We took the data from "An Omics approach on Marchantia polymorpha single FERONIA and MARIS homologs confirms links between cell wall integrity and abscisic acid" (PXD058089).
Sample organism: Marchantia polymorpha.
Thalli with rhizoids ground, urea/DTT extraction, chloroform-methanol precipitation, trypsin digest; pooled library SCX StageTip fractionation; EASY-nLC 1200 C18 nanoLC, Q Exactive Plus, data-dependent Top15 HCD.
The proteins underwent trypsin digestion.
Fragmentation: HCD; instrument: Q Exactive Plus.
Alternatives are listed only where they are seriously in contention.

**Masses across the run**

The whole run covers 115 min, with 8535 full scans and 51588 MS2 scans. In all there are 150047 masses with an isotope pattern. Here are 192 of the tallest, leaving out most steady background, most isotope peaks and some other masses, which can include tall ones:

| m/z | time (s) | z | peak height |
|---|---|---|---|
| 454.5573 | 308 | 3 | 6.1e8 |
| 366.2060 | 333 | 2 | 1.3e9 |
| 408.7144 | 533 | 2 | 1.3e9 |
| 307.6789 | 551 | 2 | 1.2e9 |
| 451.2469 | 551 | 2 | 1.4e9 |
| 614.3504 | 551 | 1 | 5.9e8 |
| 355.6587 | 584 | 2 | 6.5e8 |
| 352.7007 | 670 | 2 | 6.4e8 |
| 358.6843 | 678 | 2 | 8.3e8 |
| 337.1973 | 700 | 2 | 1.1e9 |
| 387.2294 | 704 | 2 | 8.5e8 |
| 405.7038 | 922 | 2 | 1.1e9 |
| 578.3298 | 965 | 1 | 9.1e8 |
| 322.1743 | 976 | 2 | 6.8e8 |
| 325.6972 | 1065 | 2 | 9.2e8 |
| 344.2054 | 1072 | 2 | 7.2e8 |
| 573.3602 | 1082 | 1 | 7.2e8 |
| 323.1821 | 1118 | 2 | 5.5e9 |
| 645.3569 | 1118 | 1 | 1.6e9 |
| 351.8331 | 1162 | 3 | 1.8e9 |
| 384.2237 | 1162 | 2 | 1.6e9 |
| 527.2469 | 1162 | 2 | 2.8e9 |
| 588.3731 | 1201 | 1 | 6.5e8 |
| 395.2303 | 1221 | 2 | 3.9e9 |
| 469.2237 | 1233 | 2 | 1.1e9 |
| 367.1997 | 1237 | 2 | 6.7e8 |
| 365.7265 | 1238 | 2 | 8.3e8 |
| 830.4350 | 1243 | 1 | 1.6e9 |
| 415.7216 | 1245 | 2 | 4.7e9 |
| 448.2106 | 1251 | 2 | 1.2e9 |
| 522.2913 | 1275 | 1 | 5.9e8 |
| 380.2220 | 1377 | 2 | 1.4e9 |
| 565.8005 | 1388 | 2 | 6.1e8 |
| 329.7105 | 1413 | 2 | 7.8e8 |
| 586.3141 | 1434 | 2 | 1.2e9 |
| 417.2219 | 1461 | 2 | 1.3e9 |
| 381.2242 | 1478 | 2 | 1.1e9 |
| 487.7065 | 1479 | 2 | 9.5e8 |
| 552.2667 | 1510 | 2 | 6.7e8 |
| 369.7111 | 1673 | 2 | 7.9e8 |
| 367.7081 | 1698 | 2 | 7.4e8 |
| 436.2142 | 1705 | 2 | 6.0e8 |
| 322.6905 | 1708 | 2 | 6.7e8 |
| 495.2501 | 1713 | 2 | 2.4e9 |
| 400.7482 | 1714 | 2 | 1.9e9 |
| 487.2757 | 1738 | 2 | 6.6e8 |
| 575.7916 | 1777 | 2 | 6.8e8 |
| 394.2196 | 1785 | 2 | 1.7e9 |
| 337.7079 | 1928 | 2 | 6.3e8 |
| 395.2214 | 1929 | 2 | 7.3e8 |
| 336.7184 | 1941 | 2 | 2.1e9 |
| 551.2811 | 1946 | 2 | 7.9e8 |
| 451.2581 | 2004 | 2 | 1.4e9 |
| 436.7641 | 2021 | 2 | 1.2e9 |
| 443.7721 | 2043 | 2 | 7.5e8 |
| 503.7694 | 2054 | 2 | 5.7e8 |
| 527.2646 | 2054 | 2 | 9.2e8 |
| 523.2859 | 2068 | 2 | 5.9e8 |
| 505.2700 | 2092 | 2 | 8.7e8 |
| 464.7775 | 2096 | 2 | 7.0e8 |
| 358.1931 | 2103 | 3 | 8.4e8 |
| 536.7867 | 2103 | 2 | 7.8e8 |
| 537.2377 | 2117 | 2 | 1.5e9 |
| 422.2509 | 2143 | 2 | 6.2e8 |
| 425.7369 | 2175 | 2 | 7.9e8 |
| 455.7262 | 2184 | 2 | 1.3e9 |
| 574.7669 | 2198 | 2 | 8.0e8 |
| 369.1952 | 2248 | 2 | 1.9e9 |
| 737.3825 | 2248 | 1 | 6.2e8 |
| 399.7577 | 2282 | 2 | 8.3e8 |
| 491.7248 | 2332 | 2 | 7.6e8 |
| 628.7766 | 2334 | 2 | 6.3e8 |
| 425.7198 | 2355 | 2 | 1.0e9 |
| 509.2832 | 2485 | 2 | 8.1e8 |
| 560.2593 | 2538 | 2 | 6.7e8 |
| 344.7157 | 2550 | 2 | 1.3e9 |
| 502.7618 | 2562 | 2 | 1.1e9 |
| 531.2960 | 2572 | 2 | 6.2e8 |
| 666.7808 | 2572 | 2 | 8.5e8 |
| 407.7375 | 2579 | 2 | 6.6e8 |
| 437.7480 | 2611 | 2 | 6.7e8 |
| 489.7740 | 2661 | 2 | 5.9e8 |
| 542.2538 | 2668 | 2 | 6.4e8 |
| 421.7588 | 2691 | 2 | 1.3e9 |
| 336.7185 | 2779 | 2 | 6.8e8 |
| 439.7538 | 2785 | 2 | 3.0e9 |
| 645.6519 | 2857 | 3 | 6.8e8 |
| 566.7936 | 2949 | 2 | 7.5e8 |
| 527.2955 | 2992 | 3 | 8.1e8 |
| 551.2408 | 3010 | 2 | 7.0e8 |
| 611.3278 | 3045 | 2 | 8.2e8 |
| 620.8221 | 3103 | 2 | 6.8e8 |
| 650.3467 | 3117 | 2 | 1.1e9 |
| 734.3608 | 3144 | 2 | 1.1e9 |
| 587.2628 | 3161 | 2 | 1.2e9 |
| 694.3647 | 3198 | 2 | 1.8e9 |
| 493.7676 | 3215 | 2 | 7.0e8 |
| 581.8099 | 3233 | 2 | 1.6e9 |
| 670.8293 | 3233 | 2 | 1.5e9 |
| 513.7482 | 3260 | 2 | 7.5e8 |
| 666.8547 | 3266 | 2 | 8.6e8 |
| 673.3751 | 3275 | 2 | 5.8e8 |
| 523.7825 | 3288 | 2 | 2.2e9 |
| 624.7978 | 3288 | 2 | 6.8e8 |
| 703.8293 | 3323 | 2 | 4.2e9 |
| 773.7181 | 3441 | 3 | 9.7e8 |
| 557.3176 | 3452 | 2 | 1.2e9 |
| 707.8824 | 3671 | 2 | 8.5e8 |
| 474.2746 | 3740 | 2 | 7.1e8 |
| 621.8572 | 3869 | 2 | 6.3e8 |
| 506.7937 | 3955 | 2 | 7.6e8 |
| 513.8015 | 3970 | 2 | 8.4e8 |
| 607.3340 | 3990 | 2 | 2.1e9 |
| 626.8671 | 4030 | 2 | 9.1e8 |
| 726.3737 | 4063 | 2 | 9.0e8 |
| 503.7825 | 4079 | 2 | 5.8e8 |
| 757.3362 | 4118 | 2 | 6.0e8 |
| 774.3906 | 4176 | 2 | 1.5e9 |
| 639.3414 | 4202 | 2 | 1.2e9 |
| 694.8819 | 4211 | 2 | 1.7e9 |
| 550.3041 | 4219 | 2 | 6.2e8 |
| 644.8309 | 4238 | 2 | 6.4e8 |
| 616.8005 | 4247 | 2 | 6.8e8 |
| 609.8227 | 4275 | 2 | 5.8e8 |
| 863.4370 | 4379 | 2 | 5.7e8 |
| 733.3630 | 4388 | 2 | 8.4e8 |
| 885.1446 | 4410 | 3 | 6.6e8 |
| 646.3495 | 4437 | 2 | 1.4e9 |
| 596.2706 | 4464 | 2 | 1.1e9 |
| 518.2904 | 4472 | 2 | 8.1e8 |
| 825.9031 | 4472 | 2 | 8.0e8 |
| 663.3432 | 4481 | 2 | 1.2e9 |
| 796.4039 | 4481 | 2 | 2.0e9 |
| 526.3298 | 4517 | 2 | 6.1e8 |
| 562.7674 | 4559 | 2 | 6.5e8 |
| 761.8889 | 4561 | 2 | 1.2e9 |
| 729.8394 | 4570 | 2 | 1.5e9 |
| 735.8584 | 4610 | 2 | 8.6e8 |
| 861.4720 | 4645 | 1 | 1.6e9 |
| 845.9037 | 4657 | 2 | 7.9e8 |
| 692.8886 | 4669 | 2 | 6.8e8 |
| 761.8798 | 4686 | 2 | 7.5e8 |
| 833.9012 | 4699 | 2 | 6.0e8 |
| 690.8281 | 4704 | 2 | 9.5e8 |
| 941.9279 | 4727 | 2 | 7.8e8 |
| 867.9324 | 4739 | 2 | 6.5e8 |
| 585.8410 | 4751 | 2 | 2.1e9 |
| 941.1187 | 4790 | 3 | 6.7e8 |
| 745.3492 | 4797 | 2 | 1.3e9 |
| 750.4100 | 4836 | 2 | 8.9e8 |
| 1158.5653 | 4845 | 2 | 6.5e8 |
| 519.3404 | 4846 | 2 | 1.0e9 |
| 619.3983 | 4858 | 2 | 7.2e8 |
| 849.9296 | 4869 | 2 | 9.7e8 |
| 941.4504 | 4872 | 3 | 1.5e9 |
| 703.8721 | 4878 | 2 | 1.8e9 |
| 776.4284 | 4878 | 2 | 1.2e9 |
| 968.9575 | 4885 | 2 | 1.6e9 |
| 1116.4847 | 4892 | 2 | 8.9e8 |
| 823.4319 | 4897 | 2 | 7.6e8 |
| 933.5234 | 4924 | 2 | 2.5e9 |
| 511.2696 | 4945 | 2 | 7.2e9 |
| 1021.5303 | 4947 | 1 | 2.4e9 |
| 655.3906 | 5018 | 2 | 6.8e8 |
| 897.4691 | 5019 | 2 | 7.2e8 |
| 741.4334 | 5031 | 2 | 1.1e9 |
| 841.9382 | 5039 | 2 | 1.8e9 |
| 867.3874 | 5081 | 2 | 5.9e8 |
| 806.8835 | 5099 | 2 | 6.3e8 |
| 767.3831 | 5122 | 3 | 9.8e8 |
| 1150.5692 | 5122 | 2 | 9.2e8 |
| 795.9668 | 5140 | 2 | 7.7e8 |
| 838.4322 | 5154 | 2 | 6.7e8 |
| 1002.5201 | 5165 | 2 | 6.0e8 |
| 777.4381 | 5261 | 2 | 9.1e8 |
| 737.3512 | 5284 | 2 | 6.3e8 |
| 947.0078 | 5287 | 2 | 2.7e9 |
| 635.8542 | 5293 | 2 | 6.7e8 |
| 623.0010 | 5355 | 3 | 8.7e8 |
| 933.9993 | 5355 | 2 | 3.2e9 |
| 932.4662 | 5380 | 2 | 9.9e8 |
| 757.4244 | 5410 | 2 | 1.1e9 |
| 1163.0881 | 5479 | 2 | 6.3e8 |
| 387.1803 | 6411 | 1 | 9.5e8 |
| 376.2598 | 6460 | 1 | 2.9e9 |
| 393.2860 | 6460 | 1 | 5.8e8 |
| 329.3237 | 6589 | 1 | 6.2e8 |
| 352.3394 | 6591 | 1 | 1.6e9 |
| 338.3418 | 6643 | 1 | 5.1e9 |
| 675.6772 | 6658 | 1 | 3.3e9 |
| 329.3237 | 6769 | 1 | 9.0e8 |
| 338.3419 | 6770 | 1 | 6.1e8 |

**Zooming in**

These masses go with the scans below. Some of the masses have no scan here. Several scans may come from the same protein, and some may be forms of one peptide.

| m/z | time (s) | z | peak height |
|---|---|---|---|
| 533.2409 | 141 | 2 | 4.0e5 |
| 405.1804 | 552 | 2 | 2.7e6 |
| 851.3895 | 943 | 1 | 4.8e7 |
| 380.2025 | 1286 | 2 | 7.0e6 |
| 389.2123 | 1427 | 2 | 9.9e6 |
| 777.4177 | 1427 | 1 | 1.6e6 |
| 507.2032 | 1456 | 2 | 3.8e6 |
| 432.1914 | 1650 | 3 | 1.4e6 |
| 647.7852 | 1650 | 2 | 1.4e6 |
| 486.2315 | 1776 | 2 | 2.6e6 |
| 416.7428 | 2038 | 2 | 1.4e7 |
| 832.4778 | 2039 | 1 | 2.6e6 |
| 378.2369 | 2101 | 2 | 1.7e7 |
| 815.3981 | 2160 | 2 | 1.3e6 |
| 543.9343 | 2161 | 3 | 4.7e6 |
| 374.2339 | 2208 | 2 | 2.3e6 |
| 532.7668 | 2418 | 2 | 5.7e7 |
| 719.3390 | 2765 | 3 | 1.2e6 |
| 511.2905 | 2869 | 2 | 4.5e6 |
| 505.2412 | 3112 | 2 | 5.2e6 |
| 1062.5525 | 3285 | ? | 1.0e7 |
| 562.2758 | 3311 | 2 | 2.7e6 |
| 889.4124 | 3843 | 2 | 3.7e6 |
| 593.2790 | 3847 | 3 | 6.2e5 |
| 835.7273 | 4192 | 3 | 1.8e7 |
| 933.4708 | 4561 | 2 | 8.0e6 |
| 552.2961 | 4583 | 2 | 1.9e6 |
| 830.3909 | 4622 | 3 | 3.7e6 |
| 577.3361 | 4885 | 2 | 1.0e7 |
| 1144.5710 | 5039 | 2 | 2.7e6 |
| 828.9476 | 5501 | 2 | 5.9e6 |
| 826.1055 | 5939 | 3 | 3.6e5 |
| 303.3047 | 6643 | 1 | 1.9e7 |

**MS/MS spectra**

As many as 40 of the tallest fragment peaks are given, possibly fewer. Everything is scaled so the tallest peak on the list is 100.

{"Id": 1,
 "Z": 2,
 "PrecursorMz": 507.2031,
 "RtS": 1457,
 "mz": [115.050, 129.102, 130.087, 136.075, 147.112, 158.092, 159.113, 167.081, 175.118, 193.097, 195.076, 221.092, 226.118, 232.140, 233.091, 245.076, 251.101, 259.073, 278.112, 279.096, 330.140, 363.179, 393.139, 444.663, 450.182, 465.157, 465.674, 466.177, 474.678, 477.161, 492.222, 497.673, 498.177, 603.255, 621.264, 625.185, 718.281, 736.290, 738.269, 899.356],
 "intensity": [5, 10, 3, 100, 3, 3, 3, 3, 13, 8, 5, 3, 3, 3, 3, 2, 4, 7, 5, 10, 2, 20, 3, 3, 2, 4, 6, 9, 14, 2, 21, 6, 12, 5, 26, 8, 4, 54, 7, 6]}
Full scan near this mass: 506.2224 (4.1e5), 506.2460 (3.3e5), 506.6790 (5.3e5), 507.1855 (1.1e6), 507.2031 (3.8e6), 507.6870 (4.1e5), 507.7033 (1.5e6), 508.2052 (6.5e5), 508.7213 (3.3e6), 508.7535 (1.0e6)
Peptide: GGYDEEGMR
Confidence in the match: confident, 99%
Interpreted peaks: 115.050 -> b2, 136.075 -> imm. Y, 158.092 -> y1-NH3, 175.118 -> y1, 193.097 -> internal GY-CO, 221.092 -> internal GY, 245.076 -> internal DE, 251.101 -> internal YD-CO, 278.112 -> b3, 279.096 -> internal YD, 363.179 -> y3, 393.139 -> b4, 450.182 -> y7++, 465.157 -> internal GYDE, 492.222 -> y4, 603.255 -> y5-H2O, 621.264 -> y5, 718.281 -> y6-H2O, 736.290 -> y6, 899.356 -> y7

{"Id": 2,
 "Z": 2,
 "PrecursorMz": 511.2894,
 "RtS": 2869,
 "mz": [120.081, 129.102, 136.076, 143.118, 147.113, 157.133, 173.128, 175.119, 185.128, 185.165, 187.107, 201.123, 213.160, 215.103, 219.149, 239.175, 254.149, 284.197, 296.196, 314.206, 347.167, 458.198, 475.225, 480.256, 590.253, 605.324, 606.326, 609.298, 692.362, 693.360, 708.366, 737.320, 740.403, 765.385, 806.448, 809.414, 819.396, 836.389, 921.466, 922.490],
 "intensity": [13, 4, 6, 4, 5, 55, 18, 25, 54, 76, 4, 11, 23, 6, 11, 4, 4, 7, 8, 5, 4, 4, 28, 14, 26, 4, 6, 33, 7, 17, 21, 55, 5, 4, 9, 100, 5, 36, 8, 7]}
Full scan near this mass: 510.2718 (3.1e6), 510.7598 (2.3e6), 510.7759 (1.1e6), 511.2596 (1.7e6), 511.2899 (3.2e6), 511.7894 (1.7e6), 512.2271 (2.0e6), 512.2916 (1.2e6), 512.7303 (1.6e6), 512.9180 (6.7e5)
Peptide: VITVEYAAR
Confidence in the match: confident, 99%
Interpreted peaks: 136.076 -> imm. Y, 173.128 -> internal TV-CO, 175.119 -> y1, 185.165 -> a2, 201.123 -> internal TV, 213.160 -> b2, 296.196 -> b3-H2O, 314.206 -> b3, 480.256 -> y4, 609.298 -> y5, 708.366 -> y6, 809.414 -> y7, 922.490 -> y8
Likely interfering peptide: ALVFDQGDR (2+, m/z 510.76): 185.128 -> b2, 284.197 -> b3, 347.167 -> y3, 475.225 -> y4, 590.253 -> y5, 737.320 -> y6, 836.389 -> y7

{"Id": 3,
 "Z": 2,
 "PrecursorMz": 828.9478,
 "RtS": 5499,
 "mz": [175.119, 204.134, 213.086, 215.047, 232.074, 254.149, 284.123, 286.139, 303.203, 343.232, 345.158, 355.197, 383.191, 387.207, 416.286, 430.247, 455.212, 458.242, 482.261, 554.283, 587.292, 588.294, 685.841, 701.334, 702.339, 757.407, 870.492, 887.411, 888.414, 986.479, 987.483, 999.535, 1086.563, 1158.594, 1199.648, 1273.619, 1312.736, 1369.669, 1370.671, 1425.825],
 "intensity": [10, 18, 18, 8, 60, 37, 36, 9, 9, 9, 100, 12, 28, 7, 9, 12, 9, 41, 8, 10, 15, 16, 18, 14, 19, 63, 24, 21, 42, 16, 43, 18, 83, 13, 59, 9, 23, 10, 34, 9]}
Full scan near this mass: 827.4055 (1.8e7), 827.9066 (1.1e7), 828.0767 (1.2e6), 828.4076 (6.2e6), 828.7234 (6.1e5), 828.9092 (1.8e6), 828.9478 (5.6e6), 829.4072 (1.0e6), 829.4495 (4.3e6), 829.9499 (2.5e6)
Peptide: AC[Carbamidomethyl]LILSELPEDLVGK
Confidence in the match: confident, 99%
Interpreted peaks: 204.134 -> y2, 232.074 -> b2, 303.203 -> y3, 345.158 -> b3, 387.207 -> internal C[Carbamidomethyl]LI, 416.286 -> y4, 430.247 -> a4, 455.212 -> internal LPED, 458.242 -> b4, 554.283 -> internal PEDLV, 757.407 -> y7, 870.492 -> y8, 999.535 -> y9, 1086.563 -> y10, 1199.648 -> y11, 1312.736 -> y12, 1425.825 -> y13

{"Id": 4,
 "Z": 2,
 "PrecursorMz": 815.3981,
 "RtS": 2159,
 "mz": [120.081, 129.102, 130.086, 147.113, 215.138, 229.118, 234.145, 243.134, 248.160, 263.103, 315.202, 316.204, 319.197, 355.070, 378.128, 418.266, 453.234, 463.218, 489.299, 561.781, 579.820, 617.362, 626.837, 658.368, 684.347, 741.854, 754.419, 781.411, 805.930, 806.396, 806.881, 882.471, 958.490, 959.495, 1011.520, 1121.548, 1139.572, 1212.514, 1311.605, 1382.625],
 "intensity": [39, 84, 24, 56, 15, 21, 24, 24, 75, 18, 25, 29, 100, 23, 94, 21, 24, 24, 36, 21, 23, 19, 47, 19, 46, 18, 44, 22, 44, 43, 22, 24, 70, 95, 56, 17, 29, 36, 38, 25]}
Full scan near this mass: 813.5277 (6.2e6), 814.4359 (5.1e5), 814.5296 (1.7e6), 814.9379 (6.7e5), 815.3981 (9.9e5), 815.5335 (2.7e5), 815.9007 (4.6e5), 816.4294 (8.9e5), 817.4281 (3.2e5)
Peptide: FDDLQEQHQAVATK
Confidence in the match: confident, 99%
Interpreted peaks: 120.081 -> imm. F, 129.102 -> y1-H2O, 130.086 -> y1-NH3, 147.113 -> y1, 229.118 -> internal DL, 248.160 -> y2, 263.103 -> b2, 319.197 -> y3, 378.128 -> b3, 418.266 -> y4, 489.299 -> y5, 561.781 -> y10-NH3++, 617.362 -> y6, 626.837 -> y11++, 684.347 -> y12++, 741.854 -> y13++, 754.419 -> y7, 806.396 -> p-H2O++, 806.881 -> p-NH3++, 882.471 -> y8, 1011.520 -> y9, 1139.572 -> y10, 1212.514 -> b10, 1311.605 -> b11, 1382.625 -> b12

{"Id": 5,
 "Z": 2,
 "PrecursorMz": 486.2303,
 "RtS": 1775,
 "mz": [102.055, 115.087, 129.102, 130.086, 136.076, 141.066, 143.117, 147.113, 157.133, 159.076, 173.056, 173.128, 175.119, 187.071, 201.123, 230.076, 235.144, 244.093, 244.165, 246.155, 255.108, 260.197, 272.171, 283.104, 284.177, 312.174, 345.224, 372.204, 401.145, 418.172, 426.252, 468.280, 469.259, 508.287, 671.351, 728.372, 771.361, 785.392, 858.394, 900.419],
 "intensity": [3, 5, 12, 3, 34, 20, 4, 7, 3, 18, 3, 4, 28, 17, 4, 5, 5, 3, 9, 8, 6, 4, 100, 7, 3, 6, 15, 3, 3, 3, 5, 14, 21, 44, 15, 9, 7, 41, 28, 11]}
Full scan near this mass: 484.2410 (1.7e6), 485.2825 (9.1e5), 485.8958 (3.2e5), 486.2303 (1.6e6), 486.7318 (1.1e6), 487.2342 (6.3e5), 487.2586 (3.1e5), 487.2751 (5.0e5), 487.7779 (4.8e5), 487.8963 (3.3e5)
Peptide: ADGGYYVAR
Confidence in the match: probable, 90%
Interpreted peaks: 136.076 -> imm. Y, 159.076 -> a2, 173.056 -> internal DG, 175.119 -> y1, 187.071 -> b2, 230.076 -> internal DGG, 244.093 -> b3, 246.155 -> y2, 283.104 -> b4-H2O, 345.224 -> y3, 508.287 -> y4, 671.351 -> y5, 728.372 -> y6, 785.392 -> y7, 900.419 -> y8

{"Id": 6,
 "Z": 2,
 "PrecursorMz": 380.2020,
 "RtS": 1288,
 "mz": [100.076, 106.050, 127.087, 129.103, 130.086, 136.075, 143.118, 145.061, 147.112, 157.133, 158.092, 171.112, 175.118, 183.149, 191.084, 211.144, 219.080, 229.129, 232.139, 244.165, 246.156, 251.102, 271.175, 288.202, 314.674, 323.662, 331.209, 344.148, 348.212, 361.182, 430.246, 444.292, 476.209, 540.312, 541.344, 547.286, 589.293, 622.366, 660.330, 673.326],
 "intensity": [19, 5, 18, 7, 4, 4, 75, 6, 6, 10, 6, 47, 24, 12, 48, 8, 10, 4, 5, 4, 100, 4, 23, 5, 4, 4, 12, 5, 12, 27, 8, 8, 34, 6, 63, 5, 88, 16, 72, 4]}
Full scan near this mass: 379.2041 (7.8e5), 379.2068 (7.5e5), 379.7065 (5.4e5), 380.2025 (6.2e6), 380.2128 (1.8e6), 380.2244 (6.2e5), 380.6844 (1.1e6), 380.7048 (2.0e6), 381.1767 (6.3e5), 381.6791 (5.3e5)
Peptide: VALDDAR
Confidence in the match: confident, 99%
Interpreted peaks: 143.118 -> a2, 158.092 -> y1-NH3, 171.112 -> b2, 175.118 -> y1, 229.129 -> y2-NH3, 246.156 -> y2, 361.182 -> y3, 476.209 -> y4, 589.293 -> y5, 660.330 -> y6

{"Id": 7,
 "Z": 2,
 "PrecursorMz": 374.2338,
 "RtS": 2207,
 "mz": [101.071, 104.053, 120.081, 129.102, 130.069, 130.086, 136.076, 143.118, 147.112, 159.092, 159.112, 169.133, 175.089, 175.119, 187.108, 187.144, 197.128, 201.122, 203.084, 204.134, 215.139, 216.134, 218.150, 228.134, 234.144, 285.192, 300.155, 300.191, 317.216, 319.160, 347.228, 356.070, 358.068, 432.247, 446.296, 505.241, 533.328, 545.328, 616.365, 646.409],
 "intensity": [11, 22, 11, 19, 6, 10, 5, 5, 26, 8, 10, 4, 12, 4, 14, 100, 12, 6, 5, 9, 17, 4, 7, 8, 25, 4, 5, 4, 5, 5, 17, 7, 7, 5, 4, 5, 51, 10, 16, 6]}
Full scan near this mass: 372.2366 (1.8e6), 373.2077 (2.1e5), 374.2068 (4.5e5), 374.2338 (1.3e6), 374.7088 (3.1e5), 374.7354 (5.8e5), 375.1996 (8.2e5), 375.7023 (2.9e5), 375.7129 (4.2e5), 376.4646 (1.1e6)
Peptide: TLSVLSK
Confidence in the match: confident, 99%
Interpreted peaks: 129.102 -> y1-H2O, 130.086 -> y1-NH3, 147.112 -> y1, 159.112 -> internal SV-CO, 187.108 -> internal SV, 187.144 -> a2, 197.128 -> b2-H2O, 201.122 -> internal LS, 215.139 -> b2, 216.134 -> y2-H2O, 234.144 -> y2, 300.191 -> internal LSV, 347.228 -> y3, 446.296 -> y4, 533.328 -> y5, 646.409 -> y6

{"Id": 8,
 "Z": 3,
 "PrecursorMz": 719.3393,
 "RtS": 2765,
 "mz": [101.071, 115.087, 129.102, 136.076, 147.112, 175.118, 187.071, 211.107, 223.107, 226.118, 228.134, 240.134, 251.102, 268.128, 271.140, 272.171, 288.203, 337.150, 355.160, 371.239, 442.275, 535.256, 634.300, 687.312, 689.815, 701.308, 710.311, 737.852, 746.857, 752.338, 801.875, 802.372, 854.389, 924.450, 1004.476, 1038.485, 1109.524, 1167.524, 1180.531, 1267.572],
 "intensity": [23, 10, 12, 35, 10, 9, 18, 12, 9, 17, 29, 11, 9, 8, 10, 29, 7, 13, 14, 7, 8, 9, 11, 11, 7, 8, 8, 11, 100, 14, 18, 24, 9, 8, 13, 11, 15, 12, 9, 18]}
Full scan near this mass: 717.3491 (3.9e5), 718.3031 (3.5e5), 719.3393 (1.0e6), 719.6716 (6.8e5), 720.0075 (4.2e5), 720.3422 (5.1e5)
Peptide: EGVSYQPQSAANEDTHAVPR
Confidence in the match: confident, 99%
Interpreted peaks: 101.071 -> imm. Q, 136.076 -> imm. Y, 175.118 -> y1, 187.071 -> b2, 223.107 -> internal SY-CO, 226.118 -> internal QP, 251.102 -> internal SY, 268.128 -> b3-H2O, 272.171 -> y2, 355.160 -> b4-H2O, 371.239 -> y3, 442.275 -> y4, 634.300 -> y12++, 689.815 -> y13-NH3++, 737.852 -> y14-H2O++, 746.857 -> y14++, 801.875 -> y15-H2O++, 802.372 -> y15-NH3++, 924.450 -> y8, 1038.485 -> y9, 1109.524 -> y10

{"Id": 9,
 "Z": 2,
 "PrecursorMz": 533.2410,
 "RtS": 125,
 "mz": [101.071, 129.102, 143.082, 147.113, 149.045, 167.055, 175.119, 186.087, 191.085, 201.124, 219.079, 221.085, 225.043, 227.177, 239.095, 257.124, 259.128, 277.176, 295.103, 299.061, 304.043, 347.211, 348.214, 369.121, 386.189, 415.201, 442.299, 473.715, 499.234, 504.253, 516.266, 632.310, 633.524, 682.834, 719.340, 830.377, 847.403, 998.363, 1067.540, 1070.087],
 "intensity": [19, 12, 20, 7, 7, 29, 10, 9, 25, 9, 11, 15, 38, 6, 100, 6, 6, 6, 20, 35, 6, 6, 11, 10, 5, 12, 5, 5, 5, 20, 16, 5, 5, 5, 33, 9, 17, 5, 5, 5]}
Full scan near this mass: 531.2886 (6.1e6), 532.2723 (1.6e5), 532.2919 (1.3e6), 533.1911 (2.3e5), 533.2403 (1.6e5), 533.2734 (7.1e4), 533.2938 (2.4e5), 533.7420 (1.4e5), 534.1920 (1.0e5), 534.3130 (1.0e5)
Peptide: unknown

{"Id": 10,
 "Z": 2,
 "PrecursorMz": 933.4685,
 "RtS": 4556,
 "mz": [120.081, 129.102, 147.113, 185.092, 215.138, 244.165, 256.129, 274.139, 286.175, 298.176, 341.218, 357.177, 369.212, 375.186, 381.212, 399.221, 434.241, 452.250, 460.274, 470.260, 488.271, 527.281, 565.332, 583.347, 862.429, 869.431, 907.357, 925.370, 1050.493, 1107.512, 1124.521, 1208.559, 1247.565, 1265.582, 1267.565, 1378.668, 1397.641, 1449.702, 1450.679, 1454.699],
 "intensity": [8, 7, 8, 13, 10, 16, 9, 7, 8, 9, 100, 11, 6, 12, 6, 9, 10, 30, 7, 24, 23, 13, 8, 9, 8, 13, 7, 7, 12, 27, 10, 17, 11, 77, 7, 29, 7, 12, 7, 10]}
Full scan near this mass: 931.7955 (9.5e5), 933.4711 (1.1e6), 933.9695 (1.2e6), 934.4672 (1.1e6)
Peptide: LTTTAIGTGGMTSFGEPPK
Confidence in the match: confident, 99%
Interpreted peaks: 120.081 -> imm. F, 129.102 -> y1-H2O, 147.113 -> y1, 215.138 -> b2, 244.165 -> y2, 256.129 -> internal TTA-H2O, 274.139 -> internal TTA, 286.175 -> internal TAI, 298.176 -> b3-H2O, 341.218 -> y3, 375.186 -> internal TTTA, 399.221 -> b4-H2O, 452.250 -> y4-H2O, 460.274 -> a5, 470.260 -> y4, 488.271 -> b5, 527.281 -> y5, 583.347 -> b6-H2O, 862.429 -> y8, 1050.493 -> y10, 1107.512 -> y11, 1208.559 -> y12, 1247.565 -> y13-H2O, 1265.582 -> y13, 1378.668 -> y14, 1449.702 -> y15

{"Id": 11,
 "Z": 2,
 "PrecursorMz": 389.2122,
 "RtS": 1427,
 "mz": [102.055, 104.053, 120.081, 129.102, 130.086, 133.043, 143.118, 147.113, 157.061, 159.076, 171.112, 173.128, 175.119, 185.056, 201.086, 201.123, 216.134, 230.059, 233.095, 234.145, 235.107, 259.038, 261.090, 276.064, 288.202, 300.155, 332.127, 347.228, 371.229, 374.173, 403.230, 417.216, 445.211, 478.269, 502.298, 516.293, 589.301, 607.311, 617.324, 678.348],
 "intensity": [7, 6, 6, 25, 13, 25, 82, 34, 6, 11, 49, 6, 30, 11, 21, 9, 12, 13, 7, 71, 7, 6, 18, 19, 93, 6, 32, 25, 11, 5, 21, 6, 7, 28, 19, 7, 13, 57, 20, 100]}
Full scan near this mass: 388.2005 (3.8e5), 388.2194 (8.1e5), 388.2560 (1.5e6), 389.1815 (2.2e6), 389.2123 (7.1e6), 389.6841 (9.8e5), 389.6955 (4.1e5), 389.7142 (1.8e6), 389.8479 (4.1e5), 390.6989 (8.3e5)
Peptide: VAEMISK
Confidence in the match: confident, 99%
Interpreted peaks: 102.055 -> imm. E, 104.053 -> imm. M, 129.102 -> y1-H2O, 130.086 -> y1-NH3, 143.118 -> a2, 147.113 -> y1, 171.112 -> b2, 173.128 -> internal IS-CO, 201.086 -> internal AE, 201.123 -> internal IS, 216.134 -> y2-H2O, 233.095 -> internal EM-CO, 234.145 -> y2, 261.090 -> internal EM, 300.155 -> b3, 332.127 -> internal AEM, 347.228 -> y3, 374.173 -> internal EMI, 445.211 -> internal AEMI, 478.269 -> y4, 589.301 -> y5-H2O, 607.311 -> y5, 678.348 -> y6

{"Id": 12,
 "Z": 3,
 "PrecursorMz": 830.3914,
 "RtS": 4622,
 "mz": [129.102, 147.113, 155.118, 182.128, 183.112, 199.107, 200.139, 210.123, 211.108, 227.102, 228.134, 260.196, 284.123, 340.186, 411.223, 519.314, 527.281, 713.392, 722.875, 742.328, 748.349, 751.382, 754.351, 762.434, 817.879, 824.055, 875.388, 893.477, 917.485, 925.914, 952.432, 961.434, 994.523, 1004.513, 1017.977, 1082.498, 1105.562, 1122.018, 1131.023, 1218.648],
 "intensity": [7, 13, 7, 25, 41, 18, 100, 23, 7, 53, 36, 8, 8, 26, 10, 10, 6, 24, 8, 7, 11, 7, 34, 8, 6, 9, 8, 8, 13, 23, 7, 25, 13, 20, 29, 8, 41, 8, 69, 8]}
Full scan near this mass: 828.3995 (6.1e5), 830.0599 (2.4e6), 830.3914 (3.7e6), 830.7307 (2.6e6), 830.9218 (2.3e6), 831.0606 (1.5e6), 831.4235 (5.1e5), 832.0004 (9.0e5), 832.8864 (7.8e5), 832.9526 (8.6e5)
Peptide: QVPELATDDMEQHTMSGVSTAIK at M+1
Confidence in the match: probable, 90%
Interpreted peaks: 129.102 -> y1-H2O, 147.113 -> y1, 199.107 -> internal PE-CO, 200.139 -> a2, 210.123 -> b2-H2O, 211.108 -> b2-NH3, 227.102 -> internal PE, 228.134 -> b2, 260.196 -> y2, 340.186 -> internal PEL, 411.223 -> internal PELA, 519.314 -> y5, 754.351 -> y21+++, 762.434 -> y8, 817.879 -> y15++, 824.055 -> p-H2O+++, 875.388 -> y16++, 893.477 -> y9, 925.914 -> y17++, 952.432 -> b9-NH3, 961.434 -> y18++, 994.523 -> y10, 1017.977 -> y19++, 1082.498 -> y20++, 1122.018 -> y21-H2O++, 1131.023 -> y21++

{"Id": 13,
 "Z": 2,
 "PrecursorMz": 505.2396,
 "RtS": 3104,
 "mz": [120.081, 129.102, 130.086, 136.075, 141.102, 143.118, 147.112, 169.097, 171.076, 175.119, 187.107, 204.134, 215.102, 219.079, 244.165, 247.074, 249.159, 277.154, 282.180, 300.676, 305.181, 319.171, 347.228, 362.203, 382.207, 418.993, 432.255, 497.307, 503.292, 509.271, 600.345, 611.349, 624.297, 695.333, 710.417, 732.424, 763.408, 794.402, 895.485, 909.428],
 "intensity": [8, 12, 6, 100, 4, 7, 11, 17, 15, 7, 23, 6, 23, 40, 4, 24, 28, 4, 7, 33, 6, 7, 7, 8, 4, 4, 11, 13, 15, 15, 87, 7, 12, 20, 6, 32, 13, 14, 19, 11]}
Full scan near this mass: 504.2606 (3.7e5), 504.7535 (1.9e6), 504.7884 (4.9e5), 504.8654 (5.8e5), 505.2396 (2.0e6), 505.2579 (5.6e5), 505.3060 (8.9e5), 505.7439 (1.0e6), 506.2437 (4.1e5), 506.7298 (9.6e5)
Peptide: DMYPAISGR
Confidence in the match: probable, 90%
Interpreted peaks: 136.075 -> imm. Y, 141.102 -> internal PA-CO, 169.097 -> internal PA, 175.119 -> y1, 219.079 -> a2, 247.074 -> b2, 282.180 -> internal PAI, 300.676 -> y6++, 319.171 -> y3, 382.207 -> y7++, 432.255 -> y4, 503.292 -> y5, 600.345 -> y6, 763.408 -> y7
Likely interfering peptide: VDVADFGTGK (2+, m/z 504.75): 147.112 -> y1, 204.134 -> y2, 215.102 -> b2, 305.181 -> y3, 362.203 -> y4, 509.271 -> y5, 624.297 -> y6, 695.333 -> y7, 794.402 -> y8, 909.428 -> y9

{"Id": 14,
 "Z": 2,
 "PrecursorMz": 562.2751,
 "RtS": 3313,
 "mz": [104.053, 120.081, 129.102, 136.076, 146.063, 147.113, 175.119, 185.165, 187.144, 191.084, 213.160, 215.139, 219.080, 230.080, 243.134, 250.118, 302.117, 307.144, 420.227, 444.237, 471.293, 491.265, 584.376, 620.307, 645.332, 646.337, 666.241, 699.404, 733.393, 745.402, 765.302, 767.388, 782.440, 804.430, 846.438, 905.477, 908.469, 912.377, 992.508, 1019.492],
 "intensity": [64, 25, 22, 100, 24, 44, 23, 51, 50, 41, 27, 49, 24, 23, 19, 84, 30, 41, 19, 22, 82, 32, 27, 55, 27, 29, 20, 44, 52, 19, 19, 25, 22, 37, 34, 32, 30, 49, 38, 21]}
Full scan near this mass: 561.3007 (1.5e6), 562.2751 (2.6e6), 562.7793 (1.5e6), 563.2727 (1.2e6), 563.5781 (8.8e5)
Peptide: MSTAIEALC[Carbamidomethyl]K
Confidence in the match: probable, 90%
Interpreted peaks: 104.053 -> imm. M, 129.102 -> y1-H2O, 147.113 -> y1, 191.084 -> a2, 219.080 -> b2, 302.117 -> b3-H2O, 307.144 -> y2, 420.227 -> y3, 444.237 -> y8-H2O++, 491.265 -> y4, 620.307 -> y5, 733.393 -> y6, 804.430 -> y7, 905.477 -> y8, 992.508 -> y9

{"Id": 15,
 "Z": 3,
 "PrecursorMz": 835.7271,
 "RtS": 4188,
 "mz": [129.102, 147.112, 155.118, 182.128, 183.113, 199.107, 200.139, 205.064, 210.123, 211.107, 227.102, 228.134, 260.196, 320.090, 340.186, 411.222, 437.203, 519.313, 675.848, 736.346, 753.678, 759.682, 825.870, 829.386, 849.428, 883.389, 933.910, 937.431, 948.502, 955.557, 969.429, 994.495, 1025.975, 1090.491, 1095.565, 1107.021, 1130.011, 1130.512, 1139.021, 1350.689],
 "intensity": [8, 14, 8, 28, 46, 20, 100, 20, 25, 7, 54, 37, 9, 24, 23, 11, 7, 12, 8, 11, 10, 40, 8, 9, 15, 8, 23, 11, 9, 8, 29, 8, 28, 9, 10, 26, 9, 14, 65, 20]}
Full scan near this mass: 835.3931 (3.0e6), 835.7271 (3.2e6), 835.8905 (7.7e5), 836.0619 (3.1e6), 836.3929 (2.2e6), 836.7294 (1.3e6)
Peptide: QVPELATDDMEQHTM[Oxidation]SGVSTAIK at M+1
Confidence in the match: likely, 70%
Next best: QVPELATDDM[Oxidation]EQHTMSGVSTAIK at M+1 (unlikely, 20%)
Same sequence; the site is what is uncertain.
Interpreted peaks (best match): 129.102 -> y1-H2O, 147.112 -> y1, 199.107 -> internal PE-CO, 200.139 -> a2, 210.123 -> b2-H2O, 211.107 -> b2-NH3, 227.102 -> internal PE, 228.134 -> b2, 260.196 -> y2, 340.186 -> internal PEL, 411.222 -> internal PELA, 437.203 -> b4-NH3, 519.313 -> y5, 759.682 -> y21+++, 825.870 -> y15++, 829.386 -> p-H2O+++, 883.389 -> y16++, 933.910 -> y17++, 937.431 -> y18-CH4SO++, 969.429 -> y18++, 1025.975 -> y19++, 1090.491 -> y20++, 1107.021 -> y21-CH4SO++, 1130.011 -> y21-H2O++, 1130.512 -> y21-NH3++, 1139.021 -> y21++

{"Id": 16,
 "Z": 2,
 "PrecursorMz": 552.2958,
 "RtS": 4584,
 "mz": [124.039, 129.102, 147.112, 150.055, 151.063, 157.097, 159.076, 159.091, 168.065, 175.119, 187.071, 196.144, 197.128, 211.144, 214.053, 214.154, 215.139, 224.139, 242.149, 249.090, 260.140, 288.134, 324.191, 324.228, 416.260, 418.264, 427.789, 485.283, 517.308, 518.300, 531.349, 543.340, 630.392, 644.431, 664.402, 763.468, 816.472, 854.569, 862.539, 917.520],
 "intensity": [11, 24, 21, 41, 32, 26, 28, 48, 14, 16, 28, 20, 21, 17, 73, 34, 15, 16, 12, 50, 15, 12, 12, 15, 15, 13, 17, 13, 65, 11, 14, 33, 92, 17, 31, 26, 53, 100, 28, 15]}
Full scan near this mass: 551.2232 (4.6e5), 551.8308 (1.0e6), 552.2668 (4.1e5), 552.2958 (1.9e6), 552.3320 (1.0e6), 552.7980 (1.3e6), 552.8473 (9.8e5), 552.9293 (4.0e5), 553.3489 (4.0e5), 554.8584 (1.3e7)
Peptide: DATWLTLQR
Confidence in the match: confident, 99%
Interpreted peaks: 159.076 -> a2, 159.091 -> imm. W, 175.119 -> y1, 187.071 -> b2, 416.260 -> y3, 517.308 -> y4, 630.392 -> y5, 816.472 -> y6, 917.520 -> y7

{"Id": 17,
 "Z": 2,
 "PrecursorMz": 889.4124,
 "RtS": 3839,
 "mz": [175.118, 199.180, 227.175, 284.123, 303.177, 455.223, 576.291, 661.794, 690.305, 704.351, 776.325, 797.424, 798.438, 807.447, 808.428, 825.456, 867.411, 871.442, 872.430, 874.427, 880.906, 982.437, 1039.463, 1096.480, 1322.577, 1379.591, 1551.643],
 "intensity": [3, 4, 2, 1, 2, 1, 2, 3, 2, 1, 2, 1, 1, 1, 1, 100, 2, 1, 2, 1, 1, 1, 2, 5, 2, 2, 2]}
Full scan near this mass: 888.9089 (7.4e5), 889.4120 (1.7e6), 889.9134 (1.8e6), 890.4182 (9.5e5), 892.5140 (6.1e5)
Peptide: LLGDGPEGGDYQC[Carbamidomethyl]LQR
Confidence in the match: confident, 99%
Interpreted peaks: 175.118 -> y1, 199.180 -> a2, 227.175 -> b2, 284.123 -> internal GPE, 303.177 -> y2, 576.291 -> y4, 661.794 -> y11++, 690.305 -> y12++, 704.351 -> y5, 776.325 -> y14++, 867.411 -> y6, 982.437 -> y7, 1039.463 -> y8, 1096.480 -> y9, 1322.577 -> y11, 1379.591 -> y12, 1551.643 -> y14

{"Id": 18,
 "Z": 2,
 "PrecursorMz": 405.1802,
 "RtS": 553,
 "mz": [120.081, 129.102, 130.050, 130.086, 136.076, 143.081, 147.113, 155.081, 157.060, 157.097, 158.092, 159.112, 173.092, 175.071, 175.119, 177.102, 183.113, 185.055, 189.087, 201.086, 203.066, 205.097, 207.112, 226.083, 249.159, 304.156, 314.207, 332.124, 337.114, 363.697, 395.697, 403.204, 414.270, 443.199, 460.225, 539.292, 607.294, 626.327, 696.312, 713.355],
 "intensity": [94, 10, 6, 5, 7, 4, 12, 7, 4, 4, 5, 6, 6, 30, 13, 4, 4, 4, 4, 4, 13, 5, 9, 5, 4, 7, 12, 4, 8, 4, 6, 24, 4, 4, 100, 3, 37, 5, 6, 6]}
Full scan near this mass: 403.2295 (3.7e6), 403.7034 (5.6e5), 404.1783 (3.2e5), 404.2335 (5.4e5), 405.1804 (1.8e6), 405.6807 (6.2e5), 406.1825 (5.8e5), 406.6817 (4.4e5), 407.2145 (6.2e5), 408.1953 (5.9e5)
Peptide: DSFGGNGR
Confidence in the match: confident, 98%
Interpreted peaks: 120.081 -> imm. F, 158.092 -> y1-NH3, 175.071 -> a2, 175.119 -> y1, 177.102 -> internal FG-CO, 185.055 -> b2-H2O, 203.066 -> b2, 205.097 -> internal FG, 332.124 -> b3-H2O, 403.204 -> y4, 443.199 -> y5-NH3, 460.225 -> y5, 607.294 -> y6

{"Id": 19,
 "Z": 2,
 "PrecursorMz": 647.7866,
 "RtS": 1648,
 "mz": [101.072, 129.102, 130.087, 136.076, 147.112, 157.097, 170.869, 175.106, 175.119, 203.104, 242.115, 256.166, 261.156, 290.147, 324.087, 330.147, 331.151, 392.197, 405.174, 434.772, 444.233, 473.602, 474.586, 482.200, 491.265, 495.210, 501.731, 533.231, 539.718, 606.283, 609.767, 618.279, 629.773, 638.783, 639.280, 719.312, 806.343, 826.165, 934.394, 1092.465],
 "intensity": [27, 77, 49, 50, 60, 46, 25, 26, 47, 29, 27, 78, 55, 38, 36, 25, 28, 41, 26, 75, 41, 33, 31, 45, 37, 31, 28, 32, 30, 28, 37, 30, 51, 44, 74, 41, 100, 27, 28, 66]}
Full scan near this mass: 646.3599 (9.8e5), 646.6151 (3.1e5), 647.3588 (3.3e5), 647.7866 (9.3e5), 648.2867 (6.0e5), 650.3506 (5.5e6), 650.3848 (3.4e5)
Peptide: TTGTQSWQDDR
Confidence in the match: confident, 99%
Interpreted peaks: 101.072 -> imm. Q, 175.106 -> a2, 175.119 -> y1, 203.104 -> b2, 242.115 -> b3-H2O, 290.147 -> y2, 405.174 -> y3, 533.231 -> y4, 638.783 -> p-H2O++, 639.280 -> p-NH3++, 719.312 -> y5, 806.343 -> y6, 934.394 -> y7, 1092.465 -> y9

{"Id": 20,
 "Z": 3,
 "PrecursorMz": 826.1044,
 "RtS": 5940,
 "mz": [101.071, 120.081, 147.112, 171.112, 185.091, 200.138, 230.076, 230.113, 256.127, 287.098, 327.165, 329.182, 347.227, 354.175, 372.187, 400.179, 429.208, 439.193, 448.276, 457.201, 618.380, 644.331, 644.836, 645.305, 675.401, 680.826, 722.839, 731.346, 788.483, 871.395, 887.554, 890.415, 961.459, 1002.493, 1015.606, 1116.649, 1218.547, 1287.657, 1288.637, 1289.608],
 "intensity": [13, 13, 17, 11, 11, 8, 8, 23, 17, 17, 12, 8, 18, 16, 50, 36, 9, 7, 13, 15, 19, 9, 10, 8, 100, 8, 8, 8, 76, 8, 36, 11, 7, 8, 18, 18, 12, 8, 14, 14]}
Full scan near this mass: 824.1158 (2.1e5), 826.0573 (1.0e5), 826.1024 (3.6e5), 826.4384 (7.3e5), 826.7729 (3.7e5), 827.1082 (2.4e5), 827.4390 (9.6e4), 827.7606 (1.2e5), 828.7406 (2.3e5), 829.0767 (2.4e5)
Peptide: GGDGIGPSFTLTDAATQVLGGLTSIK
Confidence in the match: confident, 99%
Interpreted peaks: 101.071 -> imm. Q, 120.081 -> imm. F, 147.112 -> y1, 171.112 -> internal GI, 185.091 -> internal PS, 230.076 -> b3, 230.113 -> internal TQ, 287.098 -> b4, 329.182 -> internal TQV, 347.227 -> y3, 372.187 -> a5, 400.179 -> b5, 429.208 -> a6, 439.193 -> b6-H2O, 448.276 -> y4, 457.201 -> b6, 618.380 -> y6, 675.401 -> y7, 788.483 -> y8, 871.395 -> b10-H2O, 887.554 -> y9, 1002.493 -> b11, 1015.606 -> y10, 1116.649 -> y11, 1218.547 -> b13, 1289.608 -> b14

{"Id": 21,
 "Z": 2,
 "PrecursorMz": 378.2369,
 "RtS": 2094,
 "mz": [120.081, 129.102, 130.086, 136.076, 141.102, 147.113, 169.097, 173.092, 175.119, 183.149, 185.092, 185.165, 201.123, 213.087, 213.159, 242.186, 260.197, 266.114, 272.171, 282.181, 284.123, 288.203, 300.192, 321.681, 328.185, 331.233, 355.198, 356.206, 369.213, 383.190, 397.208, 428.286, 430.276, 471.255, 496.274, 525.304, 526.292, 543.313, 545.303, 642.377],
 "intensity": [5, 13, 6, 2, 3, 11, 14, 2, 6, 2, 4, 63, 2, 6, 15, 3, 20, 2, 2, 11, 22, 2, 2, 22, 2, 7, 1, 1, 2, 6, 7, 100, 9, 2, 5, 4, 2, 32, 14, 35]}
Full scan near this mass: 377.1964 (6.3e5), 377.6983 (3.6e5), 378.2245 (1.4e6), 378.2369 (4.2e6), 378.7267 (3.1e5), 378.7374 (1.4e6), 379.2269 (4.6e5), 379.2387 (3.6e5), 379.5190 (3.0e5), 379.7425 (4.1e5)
Peptide: IVDPALK
Confidence in the match: confident, 99%
Interpreted peaks: 129.102 -> y1-H2O, 130.086 -> y1-NH3, 141.102 -> internal PA-CO, 147.113 -> y1, 169.097 -> internal PA, 185.092 -> internal DP-CO, 185.165 -> a2, 213.087 -> internal DP, 213.159 -> b2, 242.186 -> y2-H2O, 260.197 -> y2, 282.181 -> internal PAL, 284.123 -> internal DPA, 300.192 -> a3, 328.185 -> b3, 331.233 -> y3, 383.190 -> internal VDPA, 397.208 -> internal DPAL, 428.286 -> y4, 496.274 -> b5, 525.304 -> y5-H2O, 526.292 -> y5-NH3, 543.313 -> y5, 642.377 -> y6

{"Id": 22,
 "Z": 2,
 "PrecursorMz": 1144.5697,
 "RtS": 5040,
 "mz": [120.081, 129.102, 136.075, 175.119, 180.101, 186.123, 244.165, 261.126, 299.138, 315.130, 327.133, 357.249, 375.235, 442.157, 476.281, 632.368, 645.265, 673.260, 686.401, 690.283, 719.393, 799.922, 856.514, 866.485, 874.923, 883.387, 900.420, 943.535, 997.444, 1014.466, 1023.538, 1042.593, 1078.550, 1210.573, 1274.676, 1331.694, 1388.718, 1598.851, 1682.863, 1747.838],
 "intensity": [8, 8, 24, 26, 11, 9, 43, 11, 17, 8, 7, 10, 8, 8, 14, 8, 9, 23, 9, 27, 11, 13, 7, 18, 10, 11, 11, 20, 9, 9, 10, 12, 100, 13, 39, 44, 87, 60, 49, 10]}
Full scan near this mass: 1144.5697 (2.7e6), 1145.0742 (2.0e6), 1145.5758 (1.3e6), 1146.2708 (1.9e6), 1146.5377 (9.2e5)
Peptide: IM[Oxidation]SNNNPIGGPVPDFSGVTSIR
Confidence in the match: confident, 99%
Interpreted peaks: 120.081 -> imm. F, 175.119 -> y1, 261.126 -> b2, 375.235 -> y3, 476.281 -> y4, 632.368 -> y6, 673.260 -> b6-NH3, 690.283 -> b6, 719.393 -> y7, 799.922 -> y16++, 866.485 -> y8, 883.387 -> b8-NH3, 900.420 -> b8, 997.444 -> b10-NH3, 1014.466 -> b10, 1078.550 -> y10, 1210.573 -> b12, 1274.676 -> y12, 1331.694 -> y13, 1388.718 -> y14, 1598.851 -> y16

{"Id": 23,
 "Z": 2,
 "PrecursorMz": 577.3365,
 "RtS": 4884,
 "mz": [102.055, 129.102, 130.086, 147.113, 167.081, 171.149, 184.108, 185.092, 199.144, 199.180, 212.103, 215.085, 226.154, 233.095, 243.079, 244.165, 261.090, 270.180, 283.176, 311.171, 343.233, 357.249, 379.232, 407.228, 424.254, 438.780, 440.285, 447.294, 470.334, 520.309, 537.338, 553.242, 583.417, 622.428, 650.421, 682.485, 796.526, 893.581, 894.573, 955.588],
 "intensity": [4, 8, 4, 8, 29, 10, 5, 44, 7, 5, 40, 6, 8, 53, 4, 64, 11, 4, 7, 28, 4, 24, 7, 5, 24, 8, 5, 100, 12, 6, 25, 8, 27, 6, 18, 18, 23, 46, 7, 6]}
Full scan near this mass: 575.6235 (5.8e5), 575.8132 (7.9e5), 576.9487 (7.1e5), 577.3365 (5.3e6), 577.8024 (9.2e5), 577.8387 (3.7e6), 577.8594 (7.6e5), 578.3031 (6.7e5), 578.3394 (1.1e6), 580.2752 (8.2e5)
Peptide: EMPNVLILPK
Confidence in the match: confident, 99%
Interpreted peaks: 102.055 -> a1, 129.102 -> y1-H2O, 130.086 -> y1-NH3, 147.113 -> y1, 184.108 -> internal PN-CO, 212.103 -> internal PN, 226.154 -> y2-H2O, 233.095 -> a2, 243.079 -> b2-H2O, 244.165 -> y2, 261.090 -> b2, 311.171 -> internal PNV, 357.249 -> y3, 424.254 -> internal PNVL, 438.780 -> y8-NH3++, 440.285 -> internal NVLI, 447.294 -> y8++, 470.334 -> y4, 537.338 -> internal PNVLI, 553.242 -> b5-H2O, 583.417 -> y5, 650.421 -> internal PNVLIL, 682.485 -> y6, 796.526 -> y7, 893.581 -> y8

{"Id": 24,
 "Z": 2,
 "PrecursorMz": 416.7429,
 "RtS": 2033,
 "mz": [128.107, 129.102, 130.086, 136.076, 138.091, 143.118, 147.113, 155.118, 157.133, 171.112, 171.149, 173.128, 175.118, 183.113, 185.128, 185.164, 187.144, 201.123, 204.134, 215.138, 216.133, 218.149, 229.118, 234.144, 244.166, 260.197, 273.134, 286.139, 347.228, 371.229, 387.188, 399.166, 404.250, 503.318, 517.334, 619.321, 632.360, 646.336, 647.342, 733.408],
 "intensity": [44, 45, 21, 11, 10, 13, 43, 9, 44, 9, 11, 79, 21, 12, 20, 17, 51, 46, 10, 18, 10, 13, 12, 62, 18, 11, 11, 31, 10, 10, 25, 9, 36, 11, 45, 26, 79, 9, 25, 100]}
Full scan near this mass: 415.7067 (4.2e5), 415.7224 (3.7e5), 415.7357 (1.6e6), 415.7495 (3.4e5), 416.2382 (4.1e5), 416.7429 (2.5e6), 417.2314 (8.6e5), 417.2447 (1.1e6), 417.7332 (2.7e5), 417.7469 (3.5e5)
Peptide: VTDLGISK
Confidence in the match: confident, 99%
Interpreted peaks: 129.102 -> y1-H2O, 130.086 -> y1-NH3, 143.118 -> internal LG-CO, 147.113 -> y1, 171.112 -> internal LG, 173.128 -> a2, 183.113 -> b2-H2O, 201.123 -> b2, 216.133 -> y2-H2O, 229.118 -> internal DL, 234.144 -> y2, 286.139 -> internal DLG, 347.228 -> y3, 371.229 -> internal LGIS, 387.188 -> internal TDLG, 404.250 -> y4, 517.334 -> y5, 632.360 -> y6, 733.408 -> y7

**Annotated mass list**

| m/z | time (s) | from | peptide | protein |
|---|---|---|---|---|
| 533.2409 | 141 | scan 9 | no label | - |
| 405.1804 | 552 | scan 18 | DSFGGNGR | Conserved oligomeric Golgi complex subunit 3 (A0A176VZ63) |
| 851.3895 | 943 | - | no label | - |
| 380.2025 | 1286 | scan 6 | VALDDAR | Terpene cyclase/mutase family member (A0A176VI91) |
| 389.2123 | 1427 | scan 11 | VAEMISK | Conserved oligomeric Golgi complex subunit 3 (A0A176VZ63) |
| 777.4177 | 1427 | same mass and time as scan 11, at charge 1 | VAEMISK | Conserved oligomeric Golgi complex subunit 3 (A0A176VZ63) |
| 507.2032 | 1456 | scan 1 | GGYDEEGMR | Protein kinase domain-containing protein (A0A176W6P8) |
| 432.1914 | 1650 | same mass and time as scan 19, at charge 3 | TTGTQSWQDDR | Autophagy-related protein 2 (A0AAF6BTG7) |
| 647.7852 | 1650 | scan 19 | TTGTQSWQDDR | Autophagy-related protein 2 (A0AAF6BTG7) |
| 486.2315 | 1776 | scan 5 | ADGGYYVAR | D-isomer specific 2-hydroxyacid dehydrogenase NAD-binding domain-containing protein (A0A176VCB6) |
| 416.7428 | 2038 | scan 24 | VTDLGISK | Protein kinase domain-containing protein (A0A176W6P8) |
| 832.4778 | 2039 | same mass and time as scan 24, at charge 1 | VTDLGISK | Protein kinase domain-containing protein (A0A176W6P8) |
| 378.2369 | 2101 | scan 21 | IVDPALK | Protein kinase domain-containing protein (A0A176W6P8) |
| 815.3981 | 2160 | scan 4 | FDDLQEQHQAVATK | Conserved oligomeric Golgi complex subunit 3 (A0A176VZ63) |
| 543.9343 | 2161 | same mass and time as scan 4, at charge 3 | FDDLQEQHQAVATK | Conserved oligomeric Golgi complex subunit 3 (A0A176VZ63) |
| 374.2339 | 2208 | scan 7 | TLSVLSK | Conserved oligomeric Golgi complex subunit 3 (A0A176VZ63) |
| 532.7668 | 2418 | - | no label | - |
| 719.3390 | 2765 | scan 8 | EGVSYQPQSAANEDTHAVPR | Autophagy-related protein 2 (A0AAF6BTG7) |
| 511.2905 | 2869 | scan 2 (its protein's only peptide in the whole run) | VITVEYAAR | RRM domain-containing protein (A0A176VNY6) (rests on one peptide) |
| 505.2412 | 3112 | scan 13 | DMYPAISGR | non-specific serine/threonine protein kinase (A0AAF6BT41) |
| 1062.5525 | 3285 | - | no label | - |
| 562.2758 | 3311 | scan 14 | MSTAIEALC[Carbamidomethyl]K | non-specific serine/threonine protein kinase (A0AAF6BT41) |
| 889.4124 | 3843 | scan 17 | LLGDGPEGGDYQC[Carbamidomethyl]LQR | Terpene cyclase/mutase family member (A0A176VI91) |
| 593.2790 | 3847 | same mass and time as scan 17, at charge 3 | LLGDGPEGGDYQC[Carbamidomethyl]LQR | Terpene cyclase/mutase family member (A0A176VI91) |
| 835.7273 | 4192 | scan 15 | QVPELATDDMEQHTM[Oxidation]SGVSTAIK at M+1 (site uncertain) | Protein kinase domain-containing protein (A0A176W6P8) |
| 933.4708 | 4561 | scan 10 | LTTTAIGTGGMTSFGEPPK | non-specific serine/threonine protein kinase (A0AAF6BT41) |
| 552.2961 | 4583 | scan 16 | DATWLTLQR | D-isomer specific 2-hydroxyacid dehydrogenase NAD-binding domain-containing protein (A0A176VCB6) |
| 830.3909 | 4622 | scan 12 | QVPELATDDMEQHTMSGVSTAIK at M+1 | Protein kinase domain-containing protein (A0A176W6P8) |
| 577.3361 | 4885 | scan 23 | EMPNVLILPK | D-isomer specific 2-hydroxyacid dehydrogenase NAD-binding domain-containing protein (A0A176VCB6) |
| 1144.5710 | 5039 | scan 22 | IM[Oxidation]SNNNPIGGPVPDFSGVTSIR | Protein kinase domain-containing protein (A0A176W6P8) |
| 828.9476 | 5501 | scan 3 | AC[Carbamidomethyl]LILSELPEDLVGK | Terpene cyclase/mutase family member (A0A176VI91) |
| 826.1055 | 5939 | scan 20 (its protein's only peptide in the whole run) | GGDGIGPSFTLTDAATQVLGGLTSIK | Lipocalin/cytosolic fatty-acid binding domain-containing protein (A0A176W2R7) (rests on one peptide) |
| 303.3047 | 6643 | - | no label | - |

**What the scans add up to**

- Scans 1, 12, 15, 21, 22 and 24: 5 peptides of Protein kinase domain-containing protein (AXG93_2865s1050, A0A176W6P8). These scans cover residues 160-181, 731-761 and 828-843 of its 940 residues.
- Scans 3, 6 and 17: 3 peptides of Terpene cyclase/mutase family member (AXG93_3818s1210, A0A176VI91). These scans cover residues 40-46, 187-202 and 493-507 of its 758 residues.
- Scans 4, 7, 11 and 18: 4 peptides of Conserved oligomeric Golgi complex subunit 3 (AXG93_4022s1100, A0A176VZ63). These scans cover residues 78-91, 207-214, 450-456 and 638-644 of its 720 residues.
- Scans 5, 16 and 23: 3 peptides of D-isomer specific 2-hydroxyacid dehydrogenase NAD-binding domain-containing protein (AXG93_163s1370, A0A176VCB6). These scans cover residues 352-361, 504-512 and 589-597 of its 708 residues.
- Scans 8 and 19: 2 peptides of Autophagy-related protein 2 (Mp_6g18570, A0AAF6BTG7). These scans cover residues 589-599 and 761-780 of its 2129 residues.
- Scans 10, 13 and 14: 3 peptides of non-specific serine/threonine protein kinase (Mp_6g17600, A0AAF6BT41). These scans cover residues 233-242, 352-370 and 460-468 of its 478 residues.